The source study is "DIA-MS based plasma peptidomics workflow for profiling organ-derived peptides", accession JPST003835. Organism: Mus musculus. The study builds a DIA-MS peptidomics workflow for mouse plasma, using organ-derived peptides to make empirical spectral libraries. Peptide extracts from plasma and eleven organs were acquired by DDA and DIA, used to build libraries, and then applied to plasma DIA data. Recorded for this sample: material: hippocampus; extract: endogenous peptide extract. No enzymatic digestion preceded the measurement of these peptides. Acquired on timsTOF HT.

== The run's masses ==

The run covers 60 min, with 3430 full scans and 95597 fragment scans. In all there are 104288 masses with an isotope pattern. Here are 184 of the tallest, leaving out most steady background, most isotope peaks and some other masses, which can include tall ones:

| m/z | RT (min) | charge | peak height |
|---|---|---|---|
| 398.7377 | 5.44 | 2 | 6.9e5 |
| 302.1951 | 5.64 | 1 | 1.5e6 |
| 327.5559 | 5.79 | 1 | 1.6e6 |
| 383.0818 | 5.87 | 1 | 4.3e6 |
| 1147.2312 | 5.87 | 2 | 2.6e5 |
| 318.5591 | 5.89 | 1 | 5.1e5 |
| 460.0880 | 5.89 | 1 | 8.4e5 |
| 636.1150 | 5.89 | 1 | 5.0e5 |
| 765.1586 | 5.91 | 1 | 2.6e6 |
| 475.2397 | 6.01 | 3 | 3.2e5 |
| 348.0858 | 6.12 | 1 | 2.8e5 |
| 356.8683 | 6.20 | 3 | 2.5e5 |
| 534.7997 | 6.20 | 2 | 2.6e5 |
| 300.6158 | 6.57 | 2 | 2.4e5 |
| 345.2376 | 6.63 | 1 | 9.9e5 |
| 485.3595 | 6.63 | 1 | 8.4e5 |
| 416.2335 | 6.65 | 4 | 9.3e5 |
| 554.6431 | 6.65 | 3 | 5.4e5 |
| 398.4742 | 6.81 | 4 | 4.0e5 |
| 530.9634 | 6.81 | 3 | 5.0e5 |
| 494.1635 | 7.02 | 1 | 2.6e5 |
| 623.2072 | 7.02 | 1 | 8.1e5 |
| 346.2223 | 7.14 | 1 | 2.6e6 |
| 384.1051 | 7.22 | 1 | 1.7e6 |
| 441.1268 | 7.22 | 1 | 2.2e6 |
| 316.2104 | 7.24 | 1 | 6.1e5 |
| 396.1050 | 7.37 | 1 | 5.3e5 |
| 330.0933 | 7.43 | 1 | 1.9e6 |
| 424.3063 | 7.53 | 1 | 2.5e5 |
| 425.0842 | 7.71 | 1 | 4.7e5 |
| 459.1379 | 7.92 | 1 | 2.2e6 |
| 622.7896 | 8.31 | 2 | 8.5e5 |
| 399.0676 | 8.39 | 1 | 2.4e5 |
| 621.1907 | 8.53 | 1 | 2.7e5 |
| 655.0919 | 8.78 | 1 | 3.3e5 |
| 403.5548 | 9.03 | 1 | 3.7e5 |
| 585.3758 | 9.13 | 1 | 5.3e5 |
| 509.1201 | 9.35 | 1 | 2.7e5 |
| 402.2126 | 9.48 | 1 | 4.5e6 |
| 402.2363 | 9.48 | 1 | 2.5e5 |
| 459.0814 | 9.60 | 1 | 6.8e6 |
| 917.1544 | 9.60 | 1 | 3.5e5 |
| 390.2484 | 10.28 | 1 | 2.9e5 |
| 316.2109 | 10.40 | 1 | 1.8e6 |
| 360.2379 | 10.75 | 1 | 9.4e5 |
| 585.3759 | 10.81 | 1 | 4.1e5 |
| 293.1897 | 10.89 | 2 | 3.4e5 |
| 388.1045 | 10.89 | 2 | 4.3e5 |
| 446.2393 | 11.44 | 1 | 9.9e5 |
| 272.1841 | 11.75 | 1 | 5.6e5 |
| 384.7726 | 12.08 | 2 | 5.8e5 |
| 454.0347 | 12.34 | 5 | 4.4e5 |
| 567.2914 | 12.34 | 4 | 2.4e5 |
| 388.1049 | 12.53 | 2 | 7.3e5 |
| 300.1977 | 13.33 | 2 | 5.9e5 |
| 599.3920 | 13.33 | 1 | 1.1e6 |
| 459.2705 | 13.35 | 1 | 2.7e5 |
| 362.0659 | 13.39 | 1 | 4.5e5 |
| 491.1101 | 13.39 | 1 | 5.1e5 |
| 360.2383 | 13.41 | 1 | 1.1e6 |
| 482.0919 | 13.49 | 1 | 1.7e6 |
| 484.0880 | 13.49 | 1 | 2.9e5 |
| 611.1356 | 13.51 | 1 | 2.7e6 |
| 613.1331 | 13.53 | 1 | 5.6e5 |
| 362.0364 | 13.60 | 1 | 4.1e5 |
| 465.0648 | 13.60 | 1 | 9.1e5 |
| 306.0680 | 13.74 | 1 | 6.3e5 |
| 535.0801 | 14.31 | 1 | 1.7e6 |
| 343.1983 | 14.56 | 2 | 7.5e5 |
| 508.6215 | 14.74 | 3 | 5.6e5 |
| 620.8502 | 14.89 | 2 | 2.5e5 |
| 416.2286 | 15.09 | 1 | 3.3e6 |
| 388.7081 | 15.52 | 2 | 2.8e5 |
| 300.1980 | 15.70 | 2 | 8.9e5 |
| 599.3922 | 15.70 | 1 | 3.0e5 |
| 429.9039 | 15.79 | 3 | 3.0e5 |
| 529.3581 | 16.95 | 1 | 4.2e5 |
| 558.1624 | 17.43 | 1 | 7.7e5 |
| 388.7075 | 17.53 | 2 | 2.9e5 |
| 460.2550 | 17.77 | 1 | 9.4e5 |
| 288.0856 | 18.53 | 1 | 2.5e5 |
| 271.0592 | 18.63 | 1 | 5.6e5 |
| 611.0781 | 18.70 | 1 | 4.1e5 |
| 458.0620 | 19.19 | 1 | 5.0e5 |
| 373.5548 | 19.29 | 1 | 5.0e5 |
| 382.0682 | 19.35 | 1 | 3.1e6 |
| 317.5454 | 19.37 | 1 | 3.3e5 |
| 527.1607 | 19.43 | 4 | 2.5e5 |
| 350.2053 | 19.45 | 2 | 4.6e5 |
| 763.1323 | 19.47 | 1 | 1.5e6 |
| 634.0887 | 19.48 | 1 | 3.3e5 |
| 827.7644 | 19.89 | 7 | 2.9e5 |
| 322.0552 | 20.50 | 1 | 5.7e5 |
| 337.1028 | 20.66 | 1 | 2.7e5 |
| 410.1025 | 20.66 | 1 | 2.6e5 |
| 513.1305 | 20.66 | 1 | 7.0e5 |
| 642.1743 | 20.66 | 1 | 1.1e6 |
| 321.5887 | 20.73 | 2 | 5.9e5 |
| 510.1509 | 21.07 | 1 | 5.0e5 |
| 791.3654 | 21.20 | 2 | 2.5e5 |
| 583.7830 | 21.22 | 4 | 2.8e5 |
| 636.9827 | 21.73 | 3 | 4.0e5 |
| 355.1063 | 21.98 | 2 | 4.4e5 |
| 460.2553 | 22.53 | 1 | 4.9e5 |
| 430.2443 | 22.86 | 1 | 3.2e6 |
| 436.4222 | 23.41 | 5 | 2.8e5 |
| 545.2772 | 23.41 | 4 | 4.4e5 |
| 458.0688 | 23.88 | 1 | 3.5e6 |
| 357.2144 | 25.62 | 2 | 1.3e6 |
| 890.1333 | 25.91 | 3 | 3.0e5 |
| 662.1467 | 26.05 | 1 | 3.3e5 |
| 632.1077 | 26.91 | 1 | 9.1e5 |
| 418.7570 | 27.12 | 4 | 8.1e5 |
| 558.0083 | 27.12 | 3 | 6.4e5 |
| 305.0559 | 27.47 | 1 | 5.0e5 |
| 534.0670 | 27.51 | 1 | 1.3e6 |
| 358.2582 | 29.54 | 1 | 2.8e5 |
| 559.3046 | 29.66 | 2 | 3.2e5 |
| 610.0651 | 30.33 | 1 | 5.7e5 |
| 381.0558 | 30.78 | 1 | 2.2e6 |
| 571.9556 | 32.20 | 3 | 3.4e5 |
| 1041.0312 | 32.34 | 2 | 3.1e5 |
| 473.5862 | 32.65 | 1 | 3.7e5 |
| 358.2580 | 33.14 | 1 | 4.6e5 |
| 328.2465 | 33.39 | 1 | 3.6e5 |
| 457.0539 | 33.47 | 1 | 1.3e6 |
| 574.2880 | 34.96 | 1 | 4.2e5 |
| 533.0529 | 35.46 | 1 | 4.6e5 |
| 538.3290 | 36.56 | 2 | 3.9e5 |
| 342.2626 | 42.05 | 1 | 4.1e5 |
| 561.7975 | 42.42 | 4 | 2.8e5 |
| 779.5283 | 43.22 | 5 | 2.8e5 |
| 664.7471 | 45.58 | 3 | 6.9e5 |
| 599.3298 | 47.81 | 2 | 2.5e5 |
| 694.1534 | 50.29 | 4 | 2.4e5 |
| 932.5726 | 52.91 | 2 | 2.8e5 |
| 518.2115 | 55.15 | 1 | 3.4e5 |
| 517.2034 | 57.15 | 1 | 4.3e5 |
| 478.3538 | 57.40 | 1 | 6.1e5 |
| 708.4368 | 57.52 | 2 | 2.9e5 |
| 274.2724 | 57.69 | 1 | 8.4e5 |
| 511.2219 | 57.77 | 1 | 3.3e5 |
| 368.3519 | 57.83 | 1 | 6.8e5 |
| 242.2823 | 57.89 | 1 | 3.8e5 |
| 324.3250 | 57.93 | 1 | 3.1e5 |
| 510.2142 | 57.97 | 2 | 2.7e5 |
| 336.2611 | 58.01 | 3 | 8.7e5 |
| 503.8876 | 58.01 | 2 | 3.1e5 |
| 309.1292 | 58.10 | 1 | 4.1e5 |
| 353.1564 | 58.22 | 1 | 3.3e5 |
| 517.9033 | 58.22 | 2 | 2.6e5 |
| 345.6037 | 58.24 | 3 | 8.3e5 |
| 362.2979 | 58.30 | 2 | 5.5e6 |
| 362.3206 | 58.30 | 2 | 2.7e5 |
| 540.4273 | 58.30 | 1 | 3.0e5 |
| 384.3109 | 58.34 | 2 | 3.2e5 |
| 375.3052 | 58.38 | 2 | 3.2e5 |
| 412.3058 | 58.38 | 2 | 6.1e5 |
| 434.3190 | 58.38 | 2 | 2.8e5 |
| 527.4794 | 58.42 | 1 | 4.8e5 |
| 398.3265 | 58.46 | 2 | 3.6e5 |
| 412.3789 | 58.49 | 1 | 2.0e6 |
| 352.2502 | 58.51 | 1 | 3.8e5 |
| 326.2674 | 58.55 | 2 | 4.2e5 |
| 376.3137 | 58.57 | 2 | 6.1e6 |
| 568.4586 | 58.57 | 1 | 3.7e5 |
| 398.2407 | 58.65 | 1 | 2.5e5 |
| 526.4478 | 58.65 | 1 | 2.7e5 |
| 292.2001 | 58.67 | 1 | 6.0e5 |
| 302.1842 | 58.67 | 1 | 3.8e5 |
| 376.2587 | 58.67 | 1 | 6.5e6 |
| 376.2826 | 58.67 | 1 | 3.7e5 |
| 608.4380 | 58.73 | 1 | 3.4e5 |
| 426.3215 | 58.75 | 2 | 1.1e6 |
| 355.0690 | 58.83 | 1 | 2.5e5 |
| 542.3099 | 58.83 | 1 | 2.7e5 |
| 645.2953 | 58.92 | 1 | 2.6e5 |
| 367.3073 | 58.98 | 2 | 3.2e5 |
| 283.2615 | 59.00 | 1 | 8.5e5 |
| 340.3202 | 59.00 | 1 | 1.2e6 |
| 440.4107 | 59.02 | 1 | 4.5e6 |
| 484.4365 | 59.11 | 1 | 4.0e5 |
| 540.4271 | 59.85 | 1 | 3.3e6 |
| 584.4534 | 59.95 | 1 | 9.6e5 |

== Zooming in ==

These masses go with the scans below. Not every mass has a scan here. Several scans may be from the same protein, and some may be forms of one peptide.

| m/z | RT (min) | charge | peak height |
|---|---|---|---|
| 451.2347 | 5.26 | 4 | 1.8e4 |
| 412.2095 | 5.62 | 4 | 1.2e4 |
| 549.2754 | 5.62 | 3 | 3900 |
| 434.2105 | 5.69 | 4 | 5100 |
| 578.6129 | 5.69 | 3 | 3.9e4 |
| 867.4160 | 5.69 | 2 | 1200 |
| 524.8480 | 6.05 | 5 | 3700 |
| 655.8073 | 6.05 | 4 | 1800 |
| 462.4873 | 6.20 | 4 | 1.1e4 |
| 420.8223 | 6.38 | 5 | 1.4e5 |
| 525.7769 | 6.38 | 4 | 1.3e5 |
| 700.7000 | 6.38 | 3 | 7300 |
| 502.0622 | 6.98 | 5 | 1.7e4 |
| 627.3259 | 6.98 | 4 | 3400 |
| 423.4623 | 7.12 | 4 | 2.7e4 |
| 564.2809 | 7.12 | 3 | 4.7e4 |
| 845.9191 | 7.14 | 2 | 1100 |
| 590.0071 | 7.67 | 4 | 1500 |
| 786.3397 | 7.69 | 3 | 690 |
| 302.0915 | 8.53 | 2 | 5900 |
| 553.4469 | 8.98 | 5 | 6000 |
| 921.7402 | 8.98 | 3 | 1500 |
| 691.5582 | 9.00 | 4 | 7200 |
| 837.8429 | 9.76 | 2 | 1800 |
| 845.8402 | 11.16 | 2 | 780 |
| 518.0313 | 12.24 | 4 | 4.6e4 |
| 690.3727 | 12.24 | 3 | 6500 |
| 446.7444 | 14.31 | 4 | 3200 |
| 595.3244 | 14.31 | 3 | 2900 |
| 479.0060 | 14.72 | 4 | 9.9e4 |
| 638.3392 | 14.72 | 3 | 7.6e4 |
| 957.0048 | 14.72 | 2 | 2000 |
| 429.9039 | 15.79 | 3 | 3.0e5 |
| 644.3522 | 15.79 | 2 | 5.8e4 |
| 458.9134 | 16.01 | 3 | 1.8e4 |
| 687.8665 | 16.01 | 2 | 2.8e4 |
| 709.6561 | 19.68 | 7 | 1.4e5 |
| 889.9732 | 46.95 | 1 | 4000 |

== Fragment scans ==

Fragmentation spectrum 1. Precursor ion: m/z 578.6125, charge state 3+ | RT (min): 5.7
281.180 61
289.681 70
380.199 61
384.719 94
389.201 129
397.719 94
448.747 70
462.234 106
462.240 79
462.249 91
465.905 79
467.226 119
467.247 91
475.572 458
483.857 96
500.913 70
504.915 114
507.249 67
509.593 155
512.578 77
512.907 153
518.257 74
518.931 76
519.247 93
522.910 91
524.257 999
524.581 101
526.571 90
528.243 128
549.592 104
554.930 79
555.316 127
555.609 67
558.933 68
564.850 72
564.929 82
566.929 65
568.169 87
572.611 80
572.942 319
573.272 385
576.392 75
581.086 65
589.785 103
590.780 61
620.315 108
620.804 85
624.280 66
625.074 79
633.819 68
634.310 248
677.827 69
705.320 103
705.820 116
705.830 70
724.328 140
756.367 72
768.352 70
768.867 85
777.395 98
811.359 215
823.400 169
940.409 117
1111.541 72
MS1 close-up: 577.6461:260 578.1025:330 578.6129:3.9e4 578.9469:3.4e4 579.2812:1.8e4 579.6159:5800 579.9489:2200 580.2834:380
Fragment ions: {"b5^2": 289.681, "b7-NH3^2": 389.201, "b7^2": 397.719, "b8^2": 462.240, "y3": 467.226, "precursor-H2O^3": 572.611, "precursor-NH3^3": 572.942, "precursor-NH3^3+i": 573.272, "b11^2": 634.310, "y11^2": 705.320, "y11^2+i": 705.820, "y5": 724.328, "b7-NH3": 777.395, "y6": 811.359, "y7": 940.409}
What it could be:
- APRPRSEESQEREY	probable, 90%
From: Secretogranin-1 (Chgb, P16014)

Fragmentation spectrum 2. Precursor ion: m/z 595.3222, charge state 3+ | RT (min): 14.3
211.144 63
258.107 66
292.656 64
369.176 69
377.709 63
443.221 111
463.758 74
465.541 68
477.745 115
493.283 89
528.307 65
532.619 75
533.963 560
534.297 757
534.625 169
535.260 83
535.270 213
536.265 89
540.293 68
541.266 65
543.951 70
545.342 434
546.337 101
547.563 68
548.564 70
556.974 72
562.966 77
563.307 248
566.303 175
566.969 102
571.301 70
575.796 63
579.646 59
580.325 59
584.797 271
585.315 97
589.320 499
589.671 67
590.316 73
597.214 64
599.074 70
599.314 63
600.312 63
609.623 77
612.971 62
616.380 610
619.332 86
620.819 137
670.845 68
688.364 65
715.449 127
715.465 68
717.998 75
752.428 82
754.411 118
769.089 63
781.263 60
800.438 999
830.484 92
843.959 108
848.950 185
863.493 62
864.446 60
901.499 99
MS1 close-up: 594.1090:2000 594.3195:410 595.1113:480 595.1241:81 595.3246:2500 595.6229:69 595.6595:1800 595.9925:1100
Fragment ions: {"b7^2": 377.709, "b9^2": 477.745, "y5-NH3": 528.307, "y15^3": 533.963, "y15^3+i": 534.297, "b10^2": 535.260, "y5": 545.342, "b11-H2O^2": 575.796, "b11^2": 584.797, "precursor-H2O^3": 589.320, "y6": 616.380, "b13^2": 670.845, "y7": 715.449, "b7": 754.411, "y15^2": 800.438, "y8": 830.484, "y16^2": 843.959, "y9": 901.499}
What it could be:
- PSPKESKEADVATVRLG	confident, 99%
From: Secretogranin-1 (Chgb, P16014)

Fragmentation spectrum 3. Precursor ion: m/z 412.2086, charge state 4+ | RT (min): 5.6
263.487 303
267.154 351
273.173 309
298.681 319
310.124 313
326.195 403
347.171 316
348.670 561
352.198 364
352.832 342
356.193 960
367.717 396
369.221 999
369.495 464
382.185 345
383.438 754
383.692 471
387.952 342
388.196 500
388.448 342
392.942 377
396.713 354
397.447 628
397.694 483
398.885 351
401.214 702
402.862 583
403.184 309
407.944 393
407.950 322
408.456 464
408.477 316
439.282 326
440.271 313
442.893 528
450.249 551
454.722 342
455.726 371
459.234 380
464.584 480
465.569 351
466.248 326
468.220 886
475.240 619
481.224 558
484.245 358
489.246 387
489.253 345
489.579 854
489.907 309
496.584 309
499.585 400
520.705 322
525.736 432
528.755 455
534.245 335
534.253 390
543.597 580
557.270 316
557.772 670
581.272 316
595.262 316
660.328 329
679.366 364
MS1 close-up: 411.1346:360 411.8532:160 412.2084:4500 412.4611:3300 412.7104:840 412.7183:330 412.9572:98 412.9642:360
Fragment ions: {"b4^2": 267.154, "y5^2": 298.681, "y3-NH3": 352.198, "y6^2": 356.193, "y3": 369.221, "b10^3": 402.862, "precursor-NH3^4": 407.950, "y12^3": 442.893, "b8^2": 468.220, "b9^2": 525.736, "y9^2": 528.755, "y10^2": 557.270, "b10-NH3^2": 595.262, "b6-NH3": 660.328}
What it could be:
- YRGRGSEEDRAPRP	confident, 99%
From: Secretogranin-1 (Chgb, P16014)

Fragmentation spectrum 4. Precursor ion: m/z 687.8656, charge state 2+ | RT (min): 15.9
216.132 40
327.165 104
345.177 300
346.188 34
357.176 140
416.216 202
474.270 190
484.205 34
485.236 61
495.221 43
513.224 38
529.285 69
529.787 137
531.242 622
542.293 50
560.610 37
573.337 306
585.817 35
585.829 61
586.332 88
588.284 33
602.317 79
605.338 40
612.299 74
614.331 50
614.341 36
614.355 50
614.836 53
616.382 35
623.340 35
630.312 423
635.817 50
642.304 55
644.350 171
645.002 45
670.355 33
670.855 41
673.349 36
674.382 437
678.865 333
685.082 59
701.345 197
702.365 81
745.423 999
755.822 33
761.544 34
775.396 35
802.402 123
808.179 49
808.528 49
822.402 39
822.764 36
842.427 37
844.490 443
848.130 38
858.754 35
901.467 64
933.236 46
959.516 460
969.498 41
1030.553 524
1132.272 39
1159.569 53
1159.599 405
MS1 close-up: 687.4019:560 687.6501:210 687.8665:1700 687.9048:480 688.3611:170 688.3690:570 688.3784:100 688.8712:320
Fragment ions: {"b2": 216.132, "b3-H2O": 327.165, "b3": 345.177, "internal ADVA": 357.176, "b4": 416.216, "y4": 474.270, "b10^2": 529.285, "b5": 531.242, "y5": 573.337, "b11^2": 585.829, "b11^2+i": 586.332, "a6": 602.317, "b12-H2O^2": 605.338, "b6-H2O": 612.299, "b12^2": 614.341, "b6": 630.312, "y12^2": 644.350, "a7": 673.349, "y6": 674.382, "precursor-H2O^2": 678.865, "b7": 701.345, "y7": 745.423, "b8": 802.402, "y8": 844.490, "b9": 901.467, "y9": 959.516, "y10": 1030.553, "y11": 1159.599}
What it could be:
- SKEADVATVRLGE	confident, 99%
From: Secretogranin-1 (Chgb, P16014)

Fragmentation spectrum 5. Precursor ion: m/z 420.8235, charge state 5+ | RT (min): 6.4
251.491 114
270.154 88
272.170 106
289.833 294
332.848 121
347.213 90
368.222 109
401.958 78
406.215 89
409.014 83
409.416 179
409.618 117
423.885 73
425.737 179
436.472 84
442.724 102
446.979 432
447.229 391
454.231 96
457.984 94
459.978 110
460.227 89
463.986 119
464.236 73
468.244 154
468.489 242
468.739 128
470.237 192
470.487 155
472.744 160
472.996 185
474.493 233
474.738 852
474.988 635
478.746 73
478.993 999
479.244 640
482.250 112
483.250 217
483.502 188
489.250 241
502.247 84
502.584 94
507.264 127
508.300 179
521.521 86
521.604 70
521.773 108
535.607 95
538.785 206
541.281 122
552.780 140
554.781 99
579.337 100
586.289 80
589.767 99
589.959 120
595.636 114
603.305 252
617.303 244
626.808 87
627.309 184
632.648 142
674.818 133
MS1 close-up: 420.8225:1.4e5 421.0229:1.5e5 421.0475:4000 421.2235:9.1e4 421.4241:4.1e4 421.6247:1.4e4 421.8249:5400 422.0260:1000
Fragment ions: {"y6^3": 251.491, "y2": 272.170, "y7^3": 289.833, "y8^3": 332.848, "y6-NH3^2": 368.222, "y17^5": 409.416, "y17^5+i": 409.618, "y11^3": 423.885, "y7-NH3^2": 425.737, "b13^3": 502.247, "b13^3+i": 502.584, "y4-NH3": 508.300, "b10^2": 552.780, "y9-NH3^2": 554.781, "y5-NH3": 579.337, "b11^2": 617.303, "y11-NH3^2": 626.808, "b12^2": 674.818}
What it could be:
- GLQYRGRGSEEDRAPRPR	probable, 90%
From: Secretogranin-1 (Chgb, P16014)

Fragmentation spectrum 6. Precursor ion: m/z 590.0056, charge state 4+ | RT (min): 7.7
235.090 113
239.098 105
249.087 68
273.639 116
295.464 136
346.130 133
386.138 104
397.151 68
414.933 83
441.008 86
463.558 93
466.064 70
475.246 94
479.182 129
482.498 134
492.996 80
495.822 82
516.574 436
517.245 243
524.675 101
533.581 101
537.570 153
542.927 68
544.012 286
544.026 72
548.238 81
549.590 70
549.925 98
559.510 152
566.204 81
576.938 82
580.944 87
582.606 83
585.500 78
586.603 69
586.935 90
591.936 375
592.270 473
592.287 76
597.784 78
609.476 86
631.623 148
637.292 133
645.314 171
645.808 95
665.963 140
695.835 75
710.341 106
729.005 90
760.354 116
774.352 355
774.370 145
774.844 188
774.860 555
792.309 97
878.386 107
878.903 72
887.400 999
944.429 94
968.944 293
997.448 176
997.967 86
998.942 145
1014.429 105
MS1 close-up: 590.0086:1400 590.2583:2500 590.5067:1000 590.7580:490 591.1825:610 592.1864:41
Fragment ions: {"y2": 235.090, "b5^2": 273.639, "y3-H2O": 346.130, "b4": 475.246, "internal EYGE": 479.182, "b13^3": 516.574, "y5-H2O": 566.204, "precursor-H2O^4": 585.500, "b15^3": 591.936, "b15^3+i": 592.270, "b11^2": 645.314, "y17^3": 665.963, "b13^2": 774.352, "b13^2+i": 774.860, "y7-H2O": 792.309, "b15-H2O^2": 878.386, "b15-NH3^2": 878.903, "b15^2": 887.400, "b16^2": 968.944, "b17^2": 997.448}
What it could be:
- SHHLAHYRASEEEPEYGEES	probable, 90%
From: Secretogranin-1 (Chgb, P16014)

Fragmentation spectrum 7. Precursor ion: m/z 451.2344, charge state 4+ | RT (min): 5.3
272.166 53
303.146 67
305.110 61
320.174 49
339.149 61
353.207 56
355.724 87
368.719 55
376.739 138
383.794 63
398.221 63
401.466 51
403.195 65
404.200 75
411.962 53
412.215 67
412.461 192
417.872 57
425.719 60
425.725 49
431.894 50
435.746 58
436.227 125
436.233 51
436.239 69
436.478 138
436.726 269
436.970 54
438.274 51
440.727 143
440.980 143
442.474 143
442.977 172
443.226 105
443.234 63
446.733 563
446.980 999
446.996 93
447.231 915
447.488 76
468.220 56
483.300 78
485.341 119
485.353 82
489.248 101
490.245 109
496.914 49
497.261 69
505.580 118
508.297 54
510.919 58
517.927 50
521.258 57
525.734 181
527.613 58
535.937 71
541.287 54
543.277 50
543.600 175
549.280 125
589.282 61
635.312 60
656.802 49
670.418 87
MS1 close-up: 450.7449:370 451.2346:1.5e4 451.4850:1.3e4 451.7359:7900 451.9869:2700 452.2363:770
Against scan 3, the neutral mass is about 156.10 Da heavier. The peaks in common include that scan's b8^2 and b9^2. Shifted by that mass, divided by the ion's charge: that scan's y5^2 to 376.739 (y6^2 here), y10^2 to 635.312 (y11^2 here).
Fragment ions: {"b2-NH3": 303.146, "b2": 320.174, "y6^2": 376.739, "precursor-H2O^4": 446.733, "precursor-NH3^4": 446.980, "precursor-NH3^4+i": 447.231, "b8^2": 468.220, "y4-NH3": 508.297, "b13^3": 510.919, "b9^2": 525.734, "b14^3": 543.277, "y11^2": 635.312}
What it could be:
- YRGRGSEEDRAPRPR	probable, 90%
From: Secretogranin-1 (Chgb, P16014)

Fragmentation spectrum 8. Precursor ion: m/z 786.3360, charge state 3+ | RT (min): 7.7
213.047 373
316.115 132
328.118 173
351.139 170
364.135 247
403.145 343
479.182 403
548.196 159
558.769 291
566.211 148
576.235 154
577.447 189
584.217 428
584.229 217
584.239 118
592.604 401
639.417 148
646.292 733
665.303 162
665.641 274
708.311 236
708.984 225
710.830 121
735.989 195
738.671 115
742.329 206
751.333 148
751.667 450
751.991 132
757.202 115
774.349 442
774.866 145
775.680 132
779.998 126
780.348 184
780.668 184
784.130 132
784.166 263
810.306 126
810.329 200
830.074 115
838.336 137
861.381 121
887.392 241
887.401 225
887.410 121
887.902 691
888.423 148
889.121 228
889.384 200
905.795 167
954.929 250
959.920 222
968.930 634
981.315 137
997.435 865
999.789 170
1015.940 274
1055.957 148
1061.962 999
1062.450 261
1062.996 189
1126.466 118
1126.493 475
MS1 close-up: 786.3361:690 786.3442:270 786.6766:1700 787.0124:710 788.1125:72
The same neutral mass as scan 6, in a different charge state and at about the same time. Recurring here: scan 6's b13^2, b15^2, b16^2 and b17^2.
Fragment ions: {"internal GEE": 316.115, "y3": 364.135, "y4-H2O": 403.145, "y5-H2O": 566.211, "y5": 584.217, "b13^2": 774.349, "precursor-H2O^3": 780.348, "precursor-NH3^3": 780.668, "y7": 810.306, "b15^2": 887.401, "b16-H2O^2": 959.920, "b16^2": 968.930, "b17^2": 997.435, "b18^2": 1061.962, "b19^2": 1126.493}
What it could be:
- SHHLAHYRASEEEPEYGEES	probable, 90%
From: Secretogranin-1 (Chgb, P16014)

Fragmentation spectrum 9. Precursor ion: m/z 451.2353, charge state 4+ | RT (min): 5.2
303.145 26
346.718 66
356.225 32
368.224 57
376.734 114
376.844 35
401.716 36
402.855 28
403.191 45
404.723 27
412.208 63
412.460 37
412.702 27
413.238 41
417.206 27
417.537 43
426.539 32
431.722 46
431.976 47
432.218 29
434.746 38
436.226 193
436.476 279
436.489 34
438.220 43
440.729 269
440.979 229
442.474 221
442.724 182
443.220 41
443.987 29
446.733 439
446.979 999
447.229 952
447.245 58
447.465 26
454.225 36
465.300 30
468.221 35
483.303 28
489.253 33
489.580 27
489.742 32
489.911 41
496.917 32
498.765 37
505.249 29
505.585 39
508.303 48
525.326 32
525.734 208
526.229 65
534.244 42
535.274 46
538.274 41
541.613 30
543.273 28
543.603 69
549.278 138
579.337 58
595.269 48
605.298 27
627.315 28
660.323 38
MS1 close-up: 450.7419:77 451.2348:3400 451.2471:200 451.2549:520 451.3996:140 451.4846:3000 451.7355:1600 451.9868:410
Same precursor as scan 7 and at about the same time. The peaks in common include that scan's b8^2, b9^2, b14^3 and y6^2.
Fragment ions: {"b2-NH3": 303.145, "y6-NH3^2": 368.224, "y6^2": 376.734, "b10^3": 402.855, "b11^3": 426.539, "precursor-H2O^4": 446.733, "precursor-NH3^4": 446.979, "precursor-NH3^4+i": 447.229, "b8^2": 468.221, "y8^2": 498.765, "y4-NH3": 508.303, "y4": 525.326, "b9^2": 525.734, "b14^3": 543.273, "y5-NH3": 579.337, "b10-NH3^2": 595.269, "b6-NH3": 660.323}
What it could be:
- YRGRGSEEDRAPRPR	probable, 90%
From: Secretogranin-1 (Chgb, P16014)

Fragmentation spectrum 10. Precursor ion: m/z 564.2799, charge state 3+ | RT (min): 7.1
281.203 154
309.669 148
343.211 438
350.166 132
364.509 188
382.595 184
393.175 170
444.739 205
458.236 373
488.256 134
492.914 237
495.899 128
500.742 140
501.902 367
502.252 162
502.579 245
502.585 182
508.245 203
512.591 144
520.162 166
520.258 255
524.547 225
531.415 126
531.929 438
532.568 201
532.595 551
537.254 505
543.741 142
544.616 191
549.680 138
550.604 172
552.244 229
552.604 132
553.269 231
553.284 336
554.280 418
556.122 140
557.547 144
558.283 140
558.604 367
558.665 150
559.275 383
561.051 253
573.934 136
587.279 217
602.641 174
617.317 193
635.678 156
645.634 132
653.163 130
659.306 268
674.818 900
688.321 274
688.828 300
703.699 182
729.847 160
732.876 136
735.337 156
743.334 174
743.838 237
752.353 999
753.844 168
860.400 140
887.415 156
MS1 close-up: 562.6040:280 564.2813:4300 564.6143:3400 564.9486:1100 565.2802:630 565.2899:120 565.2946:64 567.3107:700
Fragment ions: {"b5^2": 309.669, "y3": 343.211, "y7-H2O^2": 393.175, "b8^2": 444.739, "y4": 458.236, "b9^2": 488.256, "y10^2": 537.254, "precursor-H2O^3": 558.283, "precursor-NH3^3": 558.604, "y5": 587.279, "b12^2": 674.818, "y12-NH3^2": 688.321, "y12-NH3^2+i": 688.828, "y13-NH3^2": 752.353}
What it could be:
- GLQYRGRGSEEDRAP	probable, 90%
From: Secretogranin-1 (Chgb, P16014)

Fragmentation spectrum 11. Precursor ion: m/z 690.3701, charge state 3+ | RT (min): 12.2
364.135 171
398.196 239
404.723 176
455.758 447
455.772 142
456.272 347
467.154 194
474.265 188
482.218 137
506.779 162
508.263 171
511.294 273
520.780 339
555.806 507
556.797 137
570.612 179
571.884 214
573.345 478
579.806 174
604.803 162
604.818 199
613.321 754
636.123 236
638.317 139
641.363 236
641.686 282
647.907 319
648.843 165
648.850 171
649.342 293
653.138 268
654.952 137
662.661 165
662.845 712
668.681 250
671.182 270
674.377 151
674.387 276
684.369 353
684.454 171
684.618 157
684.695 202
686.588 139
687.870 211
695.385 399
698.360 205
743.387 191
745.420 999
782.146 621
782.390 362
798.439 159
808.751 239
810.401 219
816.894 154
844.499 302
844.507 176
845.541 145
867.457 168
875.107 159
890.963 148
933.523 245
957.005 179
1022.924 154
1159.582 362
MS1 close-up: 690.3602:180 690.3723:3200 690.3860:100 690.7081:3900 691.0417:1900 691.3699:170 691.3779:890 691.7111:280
Against scan 4, the neutral mass is about 694.37 Da heavier. The peaks in common include that scan's y4, y5, y6, y7, y8 and y11.
Fragment ions: {"b8^2": 455.758, "y4": 474.265, "y10-H2O^2": 506.779, "b10^2": 555.806, "y5": 573.345, "b11-NH3^2": 604.803, "b11^2": 613.321, "b12^2": 662.845, "y6": 674.387, "precursor-H2O^3": 684.369, "precursor-NH3^3": 684.695, "y13^2": 687.870, "b6": 695.385, "b13^2": 698.360, "y14-H2O^2": 743.387, "y7": 745.420, "y8": 844.499, "b16-H2O^2": 867.457, "y18^2": 957.005, "y11": 1159.582}
What it could be:
- RPSPKESKEADVATVRLGE	confident, 99%
From: Secretogranin-1 (Chgb, P16014)

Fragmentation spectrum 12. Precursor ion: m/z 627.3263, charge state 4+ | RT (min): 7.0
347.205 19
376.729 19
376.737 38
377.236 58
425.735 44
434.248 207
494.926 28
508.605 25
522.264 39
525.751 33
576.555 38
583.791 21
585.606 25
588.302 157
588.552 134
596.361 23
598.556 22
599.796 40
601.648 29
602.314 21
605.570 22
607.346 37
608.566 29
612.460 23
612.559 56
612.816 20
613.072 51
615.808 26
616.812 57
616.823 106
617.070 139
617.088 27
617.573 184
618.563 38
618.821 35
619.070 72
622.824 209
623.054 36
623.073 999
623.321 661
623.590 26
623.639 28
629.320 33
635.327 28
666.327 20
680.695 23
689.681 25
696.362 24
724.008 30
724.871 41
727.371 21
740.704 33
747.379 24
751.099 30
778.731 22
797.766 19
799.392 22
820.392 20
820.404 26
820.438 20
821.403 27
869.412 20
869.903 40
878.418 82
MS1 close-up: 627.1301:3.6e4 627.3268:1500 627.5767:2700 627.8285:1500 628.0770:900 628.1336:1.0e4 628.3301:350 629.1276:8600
Relative to scan 7, this peptide measures about 704.37 Da heavier. Recurring here: that scan's y6^2 and y11^2. Shifted by that mass, divided by the ion's charge: that scan's b8^2 to 820.404 (b14^2 here).
Fragment ions: {"y6^2": 376.737, "y7-NH3^2": 425.735, "y7^2": 434.248, "y13^3": 494.926, "b15^3": 585.606, "y5": 596.361, "y20^4": 605.570, "precursor-H2O^4": 622.824, "precursor-NH3^4": 623.073, "precursor-NH3^4+i": 623.321, "y11^2": 635.327, "b13-NH3^2": 747.379, "b14^2": 820.404, "b15-NH3^2": 869.412}
What it could be:
- SYRGLQYRGRGSEEDRAPRPR	probable, 90%
From: Secretogranin-1 (Chgb, P16014)

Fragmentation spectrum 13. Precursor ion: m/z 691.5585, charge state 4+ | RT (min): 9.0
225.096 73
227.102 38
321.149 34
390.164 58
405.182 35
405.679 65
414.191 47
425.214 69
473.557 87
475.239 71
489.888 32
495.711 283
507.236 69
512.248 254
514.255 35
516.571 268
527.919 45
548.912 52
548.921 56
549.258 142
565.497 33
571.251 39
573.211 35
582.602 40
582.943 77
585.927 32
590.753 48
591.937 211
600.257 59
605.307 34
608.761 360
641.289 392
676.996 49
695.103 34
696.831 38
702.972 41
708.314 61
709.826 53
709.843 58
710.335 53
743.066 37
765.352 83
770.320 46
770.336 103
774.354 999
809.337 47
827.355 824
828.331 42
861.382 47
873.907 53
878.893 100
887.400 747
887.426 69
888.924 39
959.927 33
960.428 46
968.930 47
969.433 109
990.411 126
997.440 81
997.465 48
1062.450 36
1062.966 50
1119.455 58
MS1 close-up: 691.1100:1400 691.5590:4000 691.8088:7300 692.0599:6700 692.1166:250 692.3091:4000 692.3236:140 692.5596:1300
Compared with scan 6, this peptide measures about 406.21 Da heavier. The peaks in common include scan 6's b4, b13^2, b13^3, b15^2, b15^3, b16^2 and b17^2. Shifted by that mass: scan 6's y2 to 641.289 (y5 here).
Fragment ions: {"b2": 225.096, "internal EP": 227.102, "y5^2": 321.149, "internal PEY": 390.164, "y3": 425.214, "b12^3": 473.557, "b4": 475.239, "y8^2": 495.711, "y4": 512.248, "b13^3": 516.571, "b14^3": 548.921, "b15^3": 591.937, "y10^2": 608.761, "y5": 641.289, "b18^3": 708.314, "b12^2": 709.826, "b13-H2O^2": 765.352, "y6": 770.336, "b13^2": 774.354, "y7-H2O": 809.337, "y7": 827.355, "b22^3": 861.382, "b15-NH3^2": 878.893, "b15^2": 887.400, "b16-H2O^2": 959.927, "b16-NH3^2": 960.428, "b16^2": 968.930, "b16^2+i": 969.433, "y8": 990.411, "b17^2": 997.440, "y9": 1119.455}
What it could be:
- SHHLAHYRASEEEPEYGEESRSY	confident, 99%
From: Secretogranin-1 (Chgb, P16014)

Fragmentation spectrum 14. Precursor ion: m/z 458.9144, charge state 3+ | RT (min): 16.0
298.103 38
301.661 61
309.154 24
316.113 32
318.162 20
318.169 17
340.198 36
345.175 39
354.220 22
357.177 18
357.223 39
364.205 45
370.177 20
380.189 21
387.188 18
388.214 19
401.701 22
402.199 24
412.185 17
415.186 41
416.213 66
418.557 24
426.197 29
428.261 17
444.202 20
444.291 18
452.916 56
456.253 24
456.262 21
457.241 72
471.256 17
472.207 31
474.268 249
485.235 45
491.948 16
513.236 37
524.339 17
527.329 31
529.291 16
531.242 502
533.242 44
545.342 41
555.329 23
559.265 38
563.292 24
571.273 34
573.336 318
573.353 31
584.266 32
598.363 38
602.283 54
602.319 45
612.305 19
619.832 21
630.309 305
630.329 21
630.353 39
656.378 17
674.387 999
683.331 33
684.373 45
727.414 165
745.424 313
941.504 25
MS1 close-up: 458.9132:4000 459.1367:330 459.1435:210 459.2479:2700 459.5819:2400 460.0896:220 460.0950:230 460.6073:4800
Same neutral mass as scan 4, in a different charge state and at about the same time. Shared peaks include that scan's b4, b5, b6, b10^2, y4, y5, y6 and y7.
Fragment ions: {"internal EAD-H2O": 298.103, "internal EAD": 316.113, "y3": 318.169, "b3": 345.175, "internal ADVA": 357.177, "internal TVR": 357.223, "y7-H2O^2": 364.205, "internal DVAT": 387.188, "b8^2": 401.701, "internal EADV": 415.186, "b4": 416.213, "internal ATVR": 428.261, "precursor-H2O^3": 452.916, "y4-H2O": 456.253, "y4-NH3": 457.241, "y9-H2O^2": 471.256, "y4": 474.268, "b5-H2O": 513.236, "b10^2": 529.291, "b5": 531.242, "y5-H2O": 555.329, "y5": 573.336, "a6": 602.319, "b6-H2O": 612.305, "b6": 630.309, "y6-H2O": 656.378, "y6": 674.387, "b7-H2O": 683.331, "y7-H2O": 727.414, "y7": 745.424, "y9-H2O": 941.504}
What it could be:
- SKEADVATVRLGE	confident, 99%
From: Secretogranin-1 (Chgb, P16014)

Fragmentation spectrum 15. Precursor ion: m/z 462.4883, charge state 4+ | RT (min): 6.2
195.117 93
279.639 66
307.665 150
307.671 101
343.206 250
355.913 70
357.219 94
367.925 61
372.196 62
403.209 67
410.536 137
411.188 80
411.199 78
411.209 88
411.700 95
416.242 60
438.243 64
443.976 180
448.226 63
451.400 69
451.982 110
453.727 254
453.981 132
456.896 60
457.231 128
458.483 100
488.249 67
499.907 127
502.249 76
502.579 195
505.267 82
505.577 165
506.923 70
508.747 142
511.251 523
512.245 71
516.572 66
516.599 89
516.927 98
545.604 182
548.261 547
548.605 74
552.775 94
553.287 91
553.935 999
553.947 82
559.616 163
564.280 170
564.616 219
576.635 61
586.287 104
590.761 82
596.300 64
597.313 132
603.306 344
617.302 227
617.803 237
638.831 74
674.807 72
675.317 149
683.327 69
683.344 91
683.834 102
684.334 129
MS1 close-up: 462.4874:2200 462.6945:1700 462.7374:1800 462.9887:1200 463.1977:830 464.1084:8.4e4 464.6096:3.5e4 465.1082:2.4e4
Compared with scan 5, the neutral mass is about 253.16 Da lighter. Recurring here: scan 5's b10^2, b11^2, b12^2 and b13^3.
Fragment ions: {"y5^2": 307.671, "y3": 343.206, "y6^2": 372.196, "y11^3": 410.536, "b13^3": 502.249, "y9^2": 508.747, "y13^3": 516.927, "b10^2": 552.775, "y14^3": 559.616, "y15^3": 597.313, "b11^2": 617.302, "b11^2+i": 617.803, "b12^2": 674.807}
What it could be:
- GLQYRGRGSEEDRAPR	confident, 99%
From: Secretogranin-1 (Chgb, P16014)

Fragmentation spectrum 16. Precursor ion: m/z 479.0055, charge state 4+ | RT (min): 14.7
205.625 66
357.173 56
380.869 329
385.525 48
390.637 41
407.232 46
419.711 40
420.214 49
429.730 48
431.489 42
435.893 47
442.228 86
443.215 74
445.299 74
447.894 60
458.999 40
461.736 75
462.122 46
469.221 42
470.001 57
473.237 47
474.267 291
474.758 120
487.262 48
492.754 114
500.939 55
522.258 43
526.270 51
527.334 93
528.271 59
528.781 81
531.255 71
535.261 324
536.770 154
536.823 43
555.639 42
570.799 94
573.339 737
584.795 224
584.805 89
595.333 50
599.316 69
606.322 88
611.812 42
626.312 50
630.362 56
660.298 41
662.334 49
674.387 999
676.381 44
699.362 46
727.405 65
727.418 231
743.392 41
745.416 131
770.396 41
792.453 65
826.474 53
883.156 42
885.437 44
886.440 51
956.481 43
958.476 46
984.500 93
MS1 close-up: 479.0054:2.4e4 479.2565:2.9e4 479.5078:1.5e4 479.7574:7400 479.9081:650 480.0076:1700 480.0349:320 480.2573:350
Against scan 2, the neutral mass is about 129.05 Da heavier. Recurring here: scan 2's b10^2 and b11^2. Shifted by that mass, divided by the ion's charge: that scan's b7^2 to 442.228 (b8^2 here), y5 to 674.387 (y6 here), y6 to 745.416 (y7 here).
Fragment ions: {"b4^2": 205.625, "b10^3": 357.173, "b8^2": 442.228, "y4": 474.267, "precursor-NH3^4": 474.758, "b5-NH3": 522.258, "b10^2": 535.261, "y5": 573.339, "b11^2": 584.795, "b12-NH3^2": 611.812, "b6": 626.312, "b13-NH3^2": 662.334, "y6": 674.387, "internal PKESKE": 699.362, "y7-H2O": 727.405, "y14-H2O^2": 743.392, "y7": 745.416, "y8-H2O": 826.474}
What it could be:
- PSPKESKEADVATVRLGE	probable, 90%
From: Secretogranin-1 (Chgb, P16014)

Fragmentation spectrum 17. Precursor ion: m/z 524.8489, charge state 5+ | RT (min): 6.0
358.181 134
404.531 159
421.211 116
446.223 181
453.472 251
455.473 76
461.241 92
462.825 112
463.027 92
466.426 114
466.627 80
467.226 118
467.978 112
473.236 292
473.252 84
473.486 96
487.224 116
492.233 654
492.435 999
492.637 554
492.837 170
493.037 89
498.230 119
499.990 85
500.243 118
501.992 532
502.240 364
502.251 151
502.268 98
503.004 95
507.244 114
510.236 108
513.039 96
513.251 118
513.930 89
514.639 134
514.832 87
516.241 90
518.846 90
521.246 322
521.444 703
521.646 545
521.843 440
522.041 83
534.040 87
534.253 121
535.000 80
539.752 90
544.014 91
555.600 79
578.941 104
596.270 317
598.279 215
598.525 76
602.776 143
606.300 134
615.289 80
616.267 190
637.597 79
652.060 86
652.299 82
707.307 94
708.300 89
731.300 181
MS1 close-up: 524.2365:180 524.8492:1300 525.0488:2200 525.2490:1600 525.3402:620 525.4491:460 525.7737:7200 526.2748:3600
Fragment ions: {"b4": 358.181, "b11^3": 404.531, "y3": 467.226, "b5": 487.224, "precursor-H2O^5": 521.246, "precursor-NH3^5": 521.444, "precursor-NH3^5+i": 521.646, "precursor-NH3^5+2i": 521.843, "precursor-NH3^5+3i": 522.041, "y4": 596.270, "b11^2": 606.300, "b6": 616.267, "y5-NH3": 707.307, "b7": 731.300}
What it could be:
- GRGSEEDRAPRPRSEESQEREY	probable, 90%
From: Secretogranin-1 (Chgb, P16014)

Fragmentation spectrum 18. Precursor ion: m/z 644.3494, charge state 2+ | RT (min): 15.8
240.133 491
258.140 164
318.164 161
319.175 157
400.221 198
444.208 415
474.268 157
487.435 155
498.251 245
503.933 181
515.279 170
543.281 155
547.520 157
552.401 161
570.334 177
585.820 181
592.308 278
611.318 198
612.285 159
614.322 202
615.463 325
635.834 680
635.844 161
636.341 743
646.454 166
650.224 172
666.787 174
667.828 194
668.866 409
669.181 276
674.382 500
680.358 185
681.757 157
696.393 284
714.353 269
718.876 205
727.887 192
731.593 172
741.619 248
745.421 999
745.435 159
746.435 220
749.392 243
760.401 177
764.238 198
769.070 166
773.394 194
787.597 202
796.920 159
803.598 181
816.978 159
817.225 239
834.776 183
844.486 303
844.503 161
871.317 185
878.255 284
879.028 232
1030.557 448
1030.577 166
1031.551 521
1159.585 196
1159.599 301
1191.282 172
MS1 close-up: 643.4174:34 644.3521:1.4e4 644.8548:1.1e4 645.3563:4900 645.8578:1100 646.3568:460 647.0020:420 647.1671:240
Compared with scan 4, the neutral mass is about 87.03 Da lighter. Shared peaks include that scan's y4, y6, y7, y8, y10 and y11. Shifted by that mass: that scan's b3 to 258.140 (b2 here), b5 to 444.208 (b4 here), b6 to 543.281 (b5 here), b7 to 614.322 (b6 here).
Fragment ions: {"b2-H2O": 240.133, "b2": 258.140, "y3": 318.164, "b4": 444.208, "y4": 474.268, "a5": 515.279, "b5": 543.281, "b6": 614.322, "precursor-NH3^2": 635.834, "precursor-NH3^2+i": 636.341, "y6": 674.382, "y7": 745.421, "y8": 844.486, "y10": 1030.557, "y11": 1159.599}
What it could be:
- KEADVATVRLGE	confident, 99%
From: Secretogranin-1 (Chgb, P16014)

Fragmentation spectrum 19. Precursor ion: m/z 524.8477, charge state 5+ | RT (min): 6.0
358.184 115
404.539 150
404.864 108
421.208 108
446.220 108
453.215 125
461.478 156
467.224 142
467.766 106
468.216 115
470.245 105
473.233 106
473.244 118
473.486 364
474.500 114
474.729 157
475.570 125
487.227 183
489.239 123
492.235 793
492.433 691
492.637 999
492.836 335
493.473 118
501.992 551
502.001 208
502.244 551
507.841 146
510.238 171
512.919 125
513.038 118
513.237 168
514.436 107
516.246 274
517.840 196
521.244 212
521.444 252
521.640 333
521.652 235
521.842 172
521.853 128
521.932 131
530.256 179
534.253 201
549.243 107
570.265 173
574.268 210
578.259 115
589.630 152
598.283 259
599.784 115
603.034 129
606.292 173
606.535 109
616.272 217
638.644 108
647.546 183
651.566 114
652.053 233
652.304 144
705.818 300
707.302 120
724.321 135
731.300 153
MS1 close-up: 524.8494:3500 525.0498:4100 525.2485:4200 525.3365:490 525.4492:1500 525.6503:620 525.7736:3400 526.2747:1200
Same precursor as scan 17 and at about the same time. Shared peaks include scan 17's b4, b5, b6, b7, b11^2, b11^3 and y3.
Fragment ions: {"b4": 358.184, "b11^3": 404.539, "y3": 467.224, "b5": 487.227, "precursor-H2O^5": 521.244, "precursor-NH3^5": 521.444, "precursor-NH3^5+i": 521.640, "precursor-NH3^5+2i": 521.842, "y4-H2O": 578.259, "b11^2": 606.292, "b6": 616.272, "y5-NH3": 707.302, "y5": 724.321, "b7": 731.300}
What it could be:
- GRGSEEDRAPRPRSEESQEREY	probable, 90%
From: Secretogranin-1 (Chgb, P16014)

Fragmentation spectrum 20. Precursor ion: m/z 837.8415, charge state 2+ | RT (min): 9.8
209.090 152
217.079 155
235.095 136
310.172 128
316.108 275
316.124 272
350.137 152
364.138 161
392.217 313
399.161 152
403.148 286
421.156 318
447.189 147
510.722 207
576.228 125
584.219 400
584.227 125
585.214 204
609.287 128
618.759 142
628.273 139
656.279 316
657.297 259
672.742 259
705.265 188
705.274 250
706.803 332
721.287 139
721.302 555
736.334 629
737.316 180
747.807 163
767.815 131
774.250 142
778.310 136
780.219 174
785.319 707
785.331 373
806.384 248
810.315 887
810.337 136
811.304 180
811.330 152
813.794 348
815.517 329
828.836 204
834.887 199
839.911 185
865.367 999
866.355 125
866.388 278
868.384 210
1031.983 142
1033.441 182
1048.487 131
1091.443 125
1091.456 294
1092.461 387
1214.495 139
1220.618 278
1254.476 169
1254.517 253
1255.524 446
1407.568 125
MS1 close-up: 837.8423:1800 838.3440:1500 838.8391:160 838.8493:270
Against scan 8, this peptide measures about 682.32 Da lighter. Recurring here: scan 8's y3, y5 and y7. Shifted by that mass, divided by the ion's charge: scan 8's b17^2 to 656.279 (b11^2 here), b19^2 to 785.319 (b13^2 here).
Fragment ions: {"y2-H2O": 217.079, "y2": 235.095, "internal EYG": 350.137, "y3": 364.138, "y4-H2O": 403.148, "y4": 421.156, "internal PEYG": 447.189, "internal PEYGE": 576.228, "y5": 584.219, "b10-H2O^2": 618.759, "b11^2": 656.279, "internal PEYGEE": 705.274, "b6": 736.334, "y13-NH3^2": 747.807, "b13^2": 785.319, "y7": 810.315, "precursor-H2O^2": 828.836, "b7": 865.367, "b9": 1091.456, "b9+i": 1092.461, "b10": 1254.517}
What it could be:
- YRASEEEPEYGEES	confident, 99%
From: Secretogranin-1 (Chgb, P16014)

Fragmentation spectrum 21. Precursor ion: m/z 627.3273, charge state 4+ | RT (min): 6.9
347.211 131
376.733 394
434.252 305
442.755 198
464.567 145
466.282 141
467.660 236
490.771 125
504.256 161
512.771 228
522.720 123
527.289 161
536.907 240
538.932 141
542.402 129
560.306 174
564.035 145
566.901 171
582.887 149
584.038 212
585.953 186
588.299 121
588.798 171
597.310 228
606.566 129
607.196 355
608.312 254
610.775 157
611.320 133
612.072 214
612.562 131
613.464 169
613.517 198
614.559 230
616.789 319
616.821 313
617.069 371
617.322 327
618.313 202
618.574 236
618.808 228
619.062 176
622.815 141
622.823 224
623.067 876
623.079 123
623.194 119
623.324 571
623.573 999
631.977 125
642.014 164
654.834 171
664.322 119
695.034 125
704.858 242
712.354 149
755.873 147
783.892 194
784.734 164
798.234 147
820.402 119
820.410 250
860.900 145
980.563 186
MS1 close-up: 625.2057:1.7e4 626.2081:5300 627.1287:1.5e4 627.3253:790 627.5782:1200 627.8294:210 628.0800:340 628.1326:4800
The same precursor as scan 12 and at about the same time. The peaks in common include that scan's b14^2, y6^2 and y7^2.
Fragment ions: {"y6^2": 376.733, "y7^2": 434.252, "b13^3": 504.256, "b8^2": 512.771, "precursor-H2O^4": 622.823, "precursor-NH3^4": 623.067, "precursor-H2O^4+i": 623.079, "y12-NH3^2": 704.858, "b13^2": 755.873, "b14^2": 820.402}
What it could be:
- SYRGLQYRGRGSEEDRAPRPR	possible, 60%
From: Secretogranin-1 (Chgb, P16014), if the peptide is right

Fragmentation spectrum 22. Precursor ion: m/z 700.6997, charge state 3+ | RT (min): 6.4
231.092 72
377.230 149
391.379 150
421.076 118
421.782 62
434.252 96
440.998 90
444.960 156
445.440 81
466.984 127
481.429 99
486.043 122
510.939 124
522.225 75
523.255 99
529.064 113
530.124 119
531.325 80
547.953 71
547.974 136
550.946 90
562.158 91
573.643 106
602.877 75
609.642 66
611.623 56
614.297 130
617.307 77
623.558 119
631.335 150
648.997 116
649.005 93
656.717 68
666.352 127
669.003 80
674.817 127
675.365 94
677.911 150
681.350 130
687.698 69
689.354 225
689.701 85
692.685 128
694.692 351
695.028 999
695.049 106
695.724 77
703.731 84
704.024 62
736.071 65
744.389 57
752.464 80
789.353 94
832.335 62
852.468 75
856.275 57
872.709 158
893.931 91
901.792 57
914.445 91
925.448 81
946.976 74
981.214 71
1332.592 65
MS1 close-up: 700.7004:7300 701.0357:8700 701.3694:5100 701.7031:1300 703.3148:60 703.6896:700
Against scan 15, this peptide measures about 253.15 Da heavier. Recurring here: scan 15's b11^2 and b12^2. Moved by the same mass, divided by the ion's charge: scan 15's y5^2 to 434.252 (y7^2 here).
Fragment ions: {"y7^2": 434.252, "b11^2": 617.307, "b12^2": 674.817, "b6": 675.365, "precursor-H2O^3": 694.692, "precursor-NH3^3": 695.028, "y6": 752.464}
What it could be:
- GLQYRGRGSEEDRAPRPR	possible, 60%
From: Secretogranin-1 (Chgb, P16014), if the peptide is right

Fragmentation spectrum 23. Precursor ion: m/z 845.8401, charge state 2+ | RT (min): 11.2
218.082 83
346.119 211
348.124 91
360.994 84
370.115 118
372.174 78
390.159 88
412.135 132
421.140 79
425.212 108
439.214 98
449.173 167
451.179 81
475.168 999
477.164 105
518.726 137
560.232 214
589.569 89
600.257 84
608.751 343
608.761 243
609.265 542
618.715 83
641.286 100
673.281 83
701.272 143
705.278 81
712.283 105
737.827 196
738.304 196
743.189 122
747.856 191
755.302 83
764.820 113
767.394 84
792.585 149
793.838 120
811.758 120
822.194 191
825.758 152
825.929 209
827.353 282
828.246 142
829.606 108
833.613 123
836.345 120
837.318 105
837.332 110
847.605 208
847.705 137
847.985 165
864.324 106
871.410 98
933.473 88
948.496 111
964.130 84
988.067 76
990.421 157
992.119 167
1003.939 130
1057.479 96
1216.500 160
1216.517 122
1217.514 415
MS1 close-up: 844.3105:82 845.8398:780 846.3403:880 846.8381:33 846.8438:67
Compared with scan 13, this peptide measures about 1072.54 Da lighter. Shared peaks include scan 13's y3, y5, y7, y8 and y10^2.
Fragment ions: {"b3": 346.119, "y3": 425.212, "b4": 475.168, "y9^2": 560.232, "y10-NH3^2": 600.257, "y10^2": 608.761, "y5": 641.286, "y11^2": 673.281, "b6": 701.272, "b13^2": 755.302, "y7": 827.353, "precursor-NH3^2": 837.332, "b7": 864.324, "y8": 990.421, "y10": 1216.517}
What it could be:
- SEEEPEYGEESRSY	confident, 99%
From: Secretogranin-1 (Chgb, P16014)

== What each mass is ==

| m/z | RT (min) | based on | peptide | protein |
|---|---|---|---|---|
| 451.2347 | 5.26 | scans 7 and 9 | YRGRGSEEDRAPRPR | Chgb |
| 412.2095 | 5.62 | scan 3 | YRGRGSEEDRAPRP | Chgb |
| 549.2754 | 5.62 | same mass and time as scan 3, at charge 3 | YRGRGSEEDRAPRP | Chgb |
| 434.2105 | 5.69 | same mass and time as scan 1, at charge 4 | APRPRSEESQEREY | Chgb |
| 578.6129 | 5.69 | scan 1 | APRPRSEESQEREY | Chgb |
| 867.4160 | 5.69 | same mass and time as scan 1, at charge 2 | APRPRSEESQEREY | Chgb |
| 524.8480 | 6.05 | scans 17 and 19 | GRGSEEDRAPRPRSEESQEREY | Chgb |
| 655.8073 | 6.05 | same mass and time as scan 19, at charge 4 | GRGSEEDRAPRPRSEESQEREY | Chgb |
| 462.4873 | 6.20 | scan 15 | GLQYRGRGSEEDRAPR | Chgb |
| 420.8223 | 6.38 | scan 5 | GLQYRGRGSEEDRAPRPR | Chgb |
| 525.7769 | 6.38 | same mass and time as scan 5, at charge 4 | GLQYRGRGSEEDRAPRPR | Chgb |
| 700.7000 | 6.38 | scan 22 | GLQYRGRGSEEDRAPRPR (uncertain) | Chgb, if the peptide is right |
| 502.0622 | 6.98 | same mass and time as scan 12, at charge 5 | SYRGLQYRGRGSEEDRAPRPR | Chgb |
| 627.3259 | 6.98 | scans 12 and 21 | SYRGLQYRGRGSEEDRAPRPR | Chgb |
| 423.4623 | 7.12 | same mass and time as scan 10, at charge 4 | GLQYRGRGSEEDRAP | Chgb |
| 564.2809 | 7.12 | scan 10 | GLQYRGRGSEEDRAP | Chgb |
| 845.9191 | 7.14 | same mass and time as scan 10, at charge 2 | GLQYRGRGSEEDRAP | Chgb |
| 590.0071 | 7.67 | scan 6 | SHHLAHYRASEEEPEYGEES | Chgb |
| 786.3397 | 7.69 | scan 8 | SHHLAHYRASEEEPEYGEES | Chgb |
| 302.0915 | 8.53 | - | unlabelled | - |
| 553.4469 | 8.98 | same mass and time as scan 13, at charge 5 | SHHLAHYRASEEEPEYGEESRSY | Chgb |
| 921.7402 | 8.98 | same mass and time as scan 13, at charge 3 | SHHLAHYRASEEEPEYGEESRSY | Chgb |
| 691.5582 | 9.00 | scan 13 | SHHLAHYRASEEEPEYGEESRSY | Chgb |
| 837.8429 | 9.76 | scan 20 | YRASEEEPEYGEES | Chgb |
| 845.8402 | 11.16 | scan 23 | SEEEPEYGEESRSY | Chgb |
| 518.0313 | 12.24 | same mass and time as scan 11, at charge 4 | RPSPKESKEADVATVRLGE | Chgb |
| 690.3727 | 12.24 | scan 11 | RPSPKESKEADVATVRLGE | Chgb |
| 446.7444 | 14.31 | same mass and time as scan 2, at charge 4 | PSPKESKEADVATVRLG | Chgb |
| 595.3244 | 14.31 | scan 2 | PSPKESKEADVATVRLG | Chgb |
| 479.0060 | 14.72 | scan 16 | PSPKESKEADVATVRLGE | Chgb |
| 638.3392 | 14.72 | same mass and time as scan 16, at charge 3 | PSPKESKEADVATVRLGE | Chgb |
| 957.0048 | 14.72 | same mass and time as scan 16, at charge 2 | PSPKESKEADVATVRLGE | Chgb |
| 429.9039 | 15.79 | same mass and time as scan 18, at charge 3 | KEADVATVRLGE | Chgb |
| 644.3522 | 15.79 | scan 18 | KEADVATVRLGE | Chgb |
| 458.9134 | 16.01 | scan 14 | SKEADVATVRLGE | Chgb |
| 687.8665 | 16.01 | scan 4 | SKEADVATVRLGE | Chgb |
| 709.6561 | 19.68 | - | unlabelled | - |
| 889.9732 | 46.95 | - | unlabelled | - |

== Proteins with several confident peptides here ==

- Scans 1, 2, 3, 4, 5, 6, 7, 8, 9, 10, 11, 12, 13, 14, 15, 16, 17, 18, 19, 20 and 23: 17 peptides of Secretogranin-1 (Chgb, P16014). These scans cover residues 312-330 and 333-383 of its 677 residues. Scans 21 and 22 may belong here too.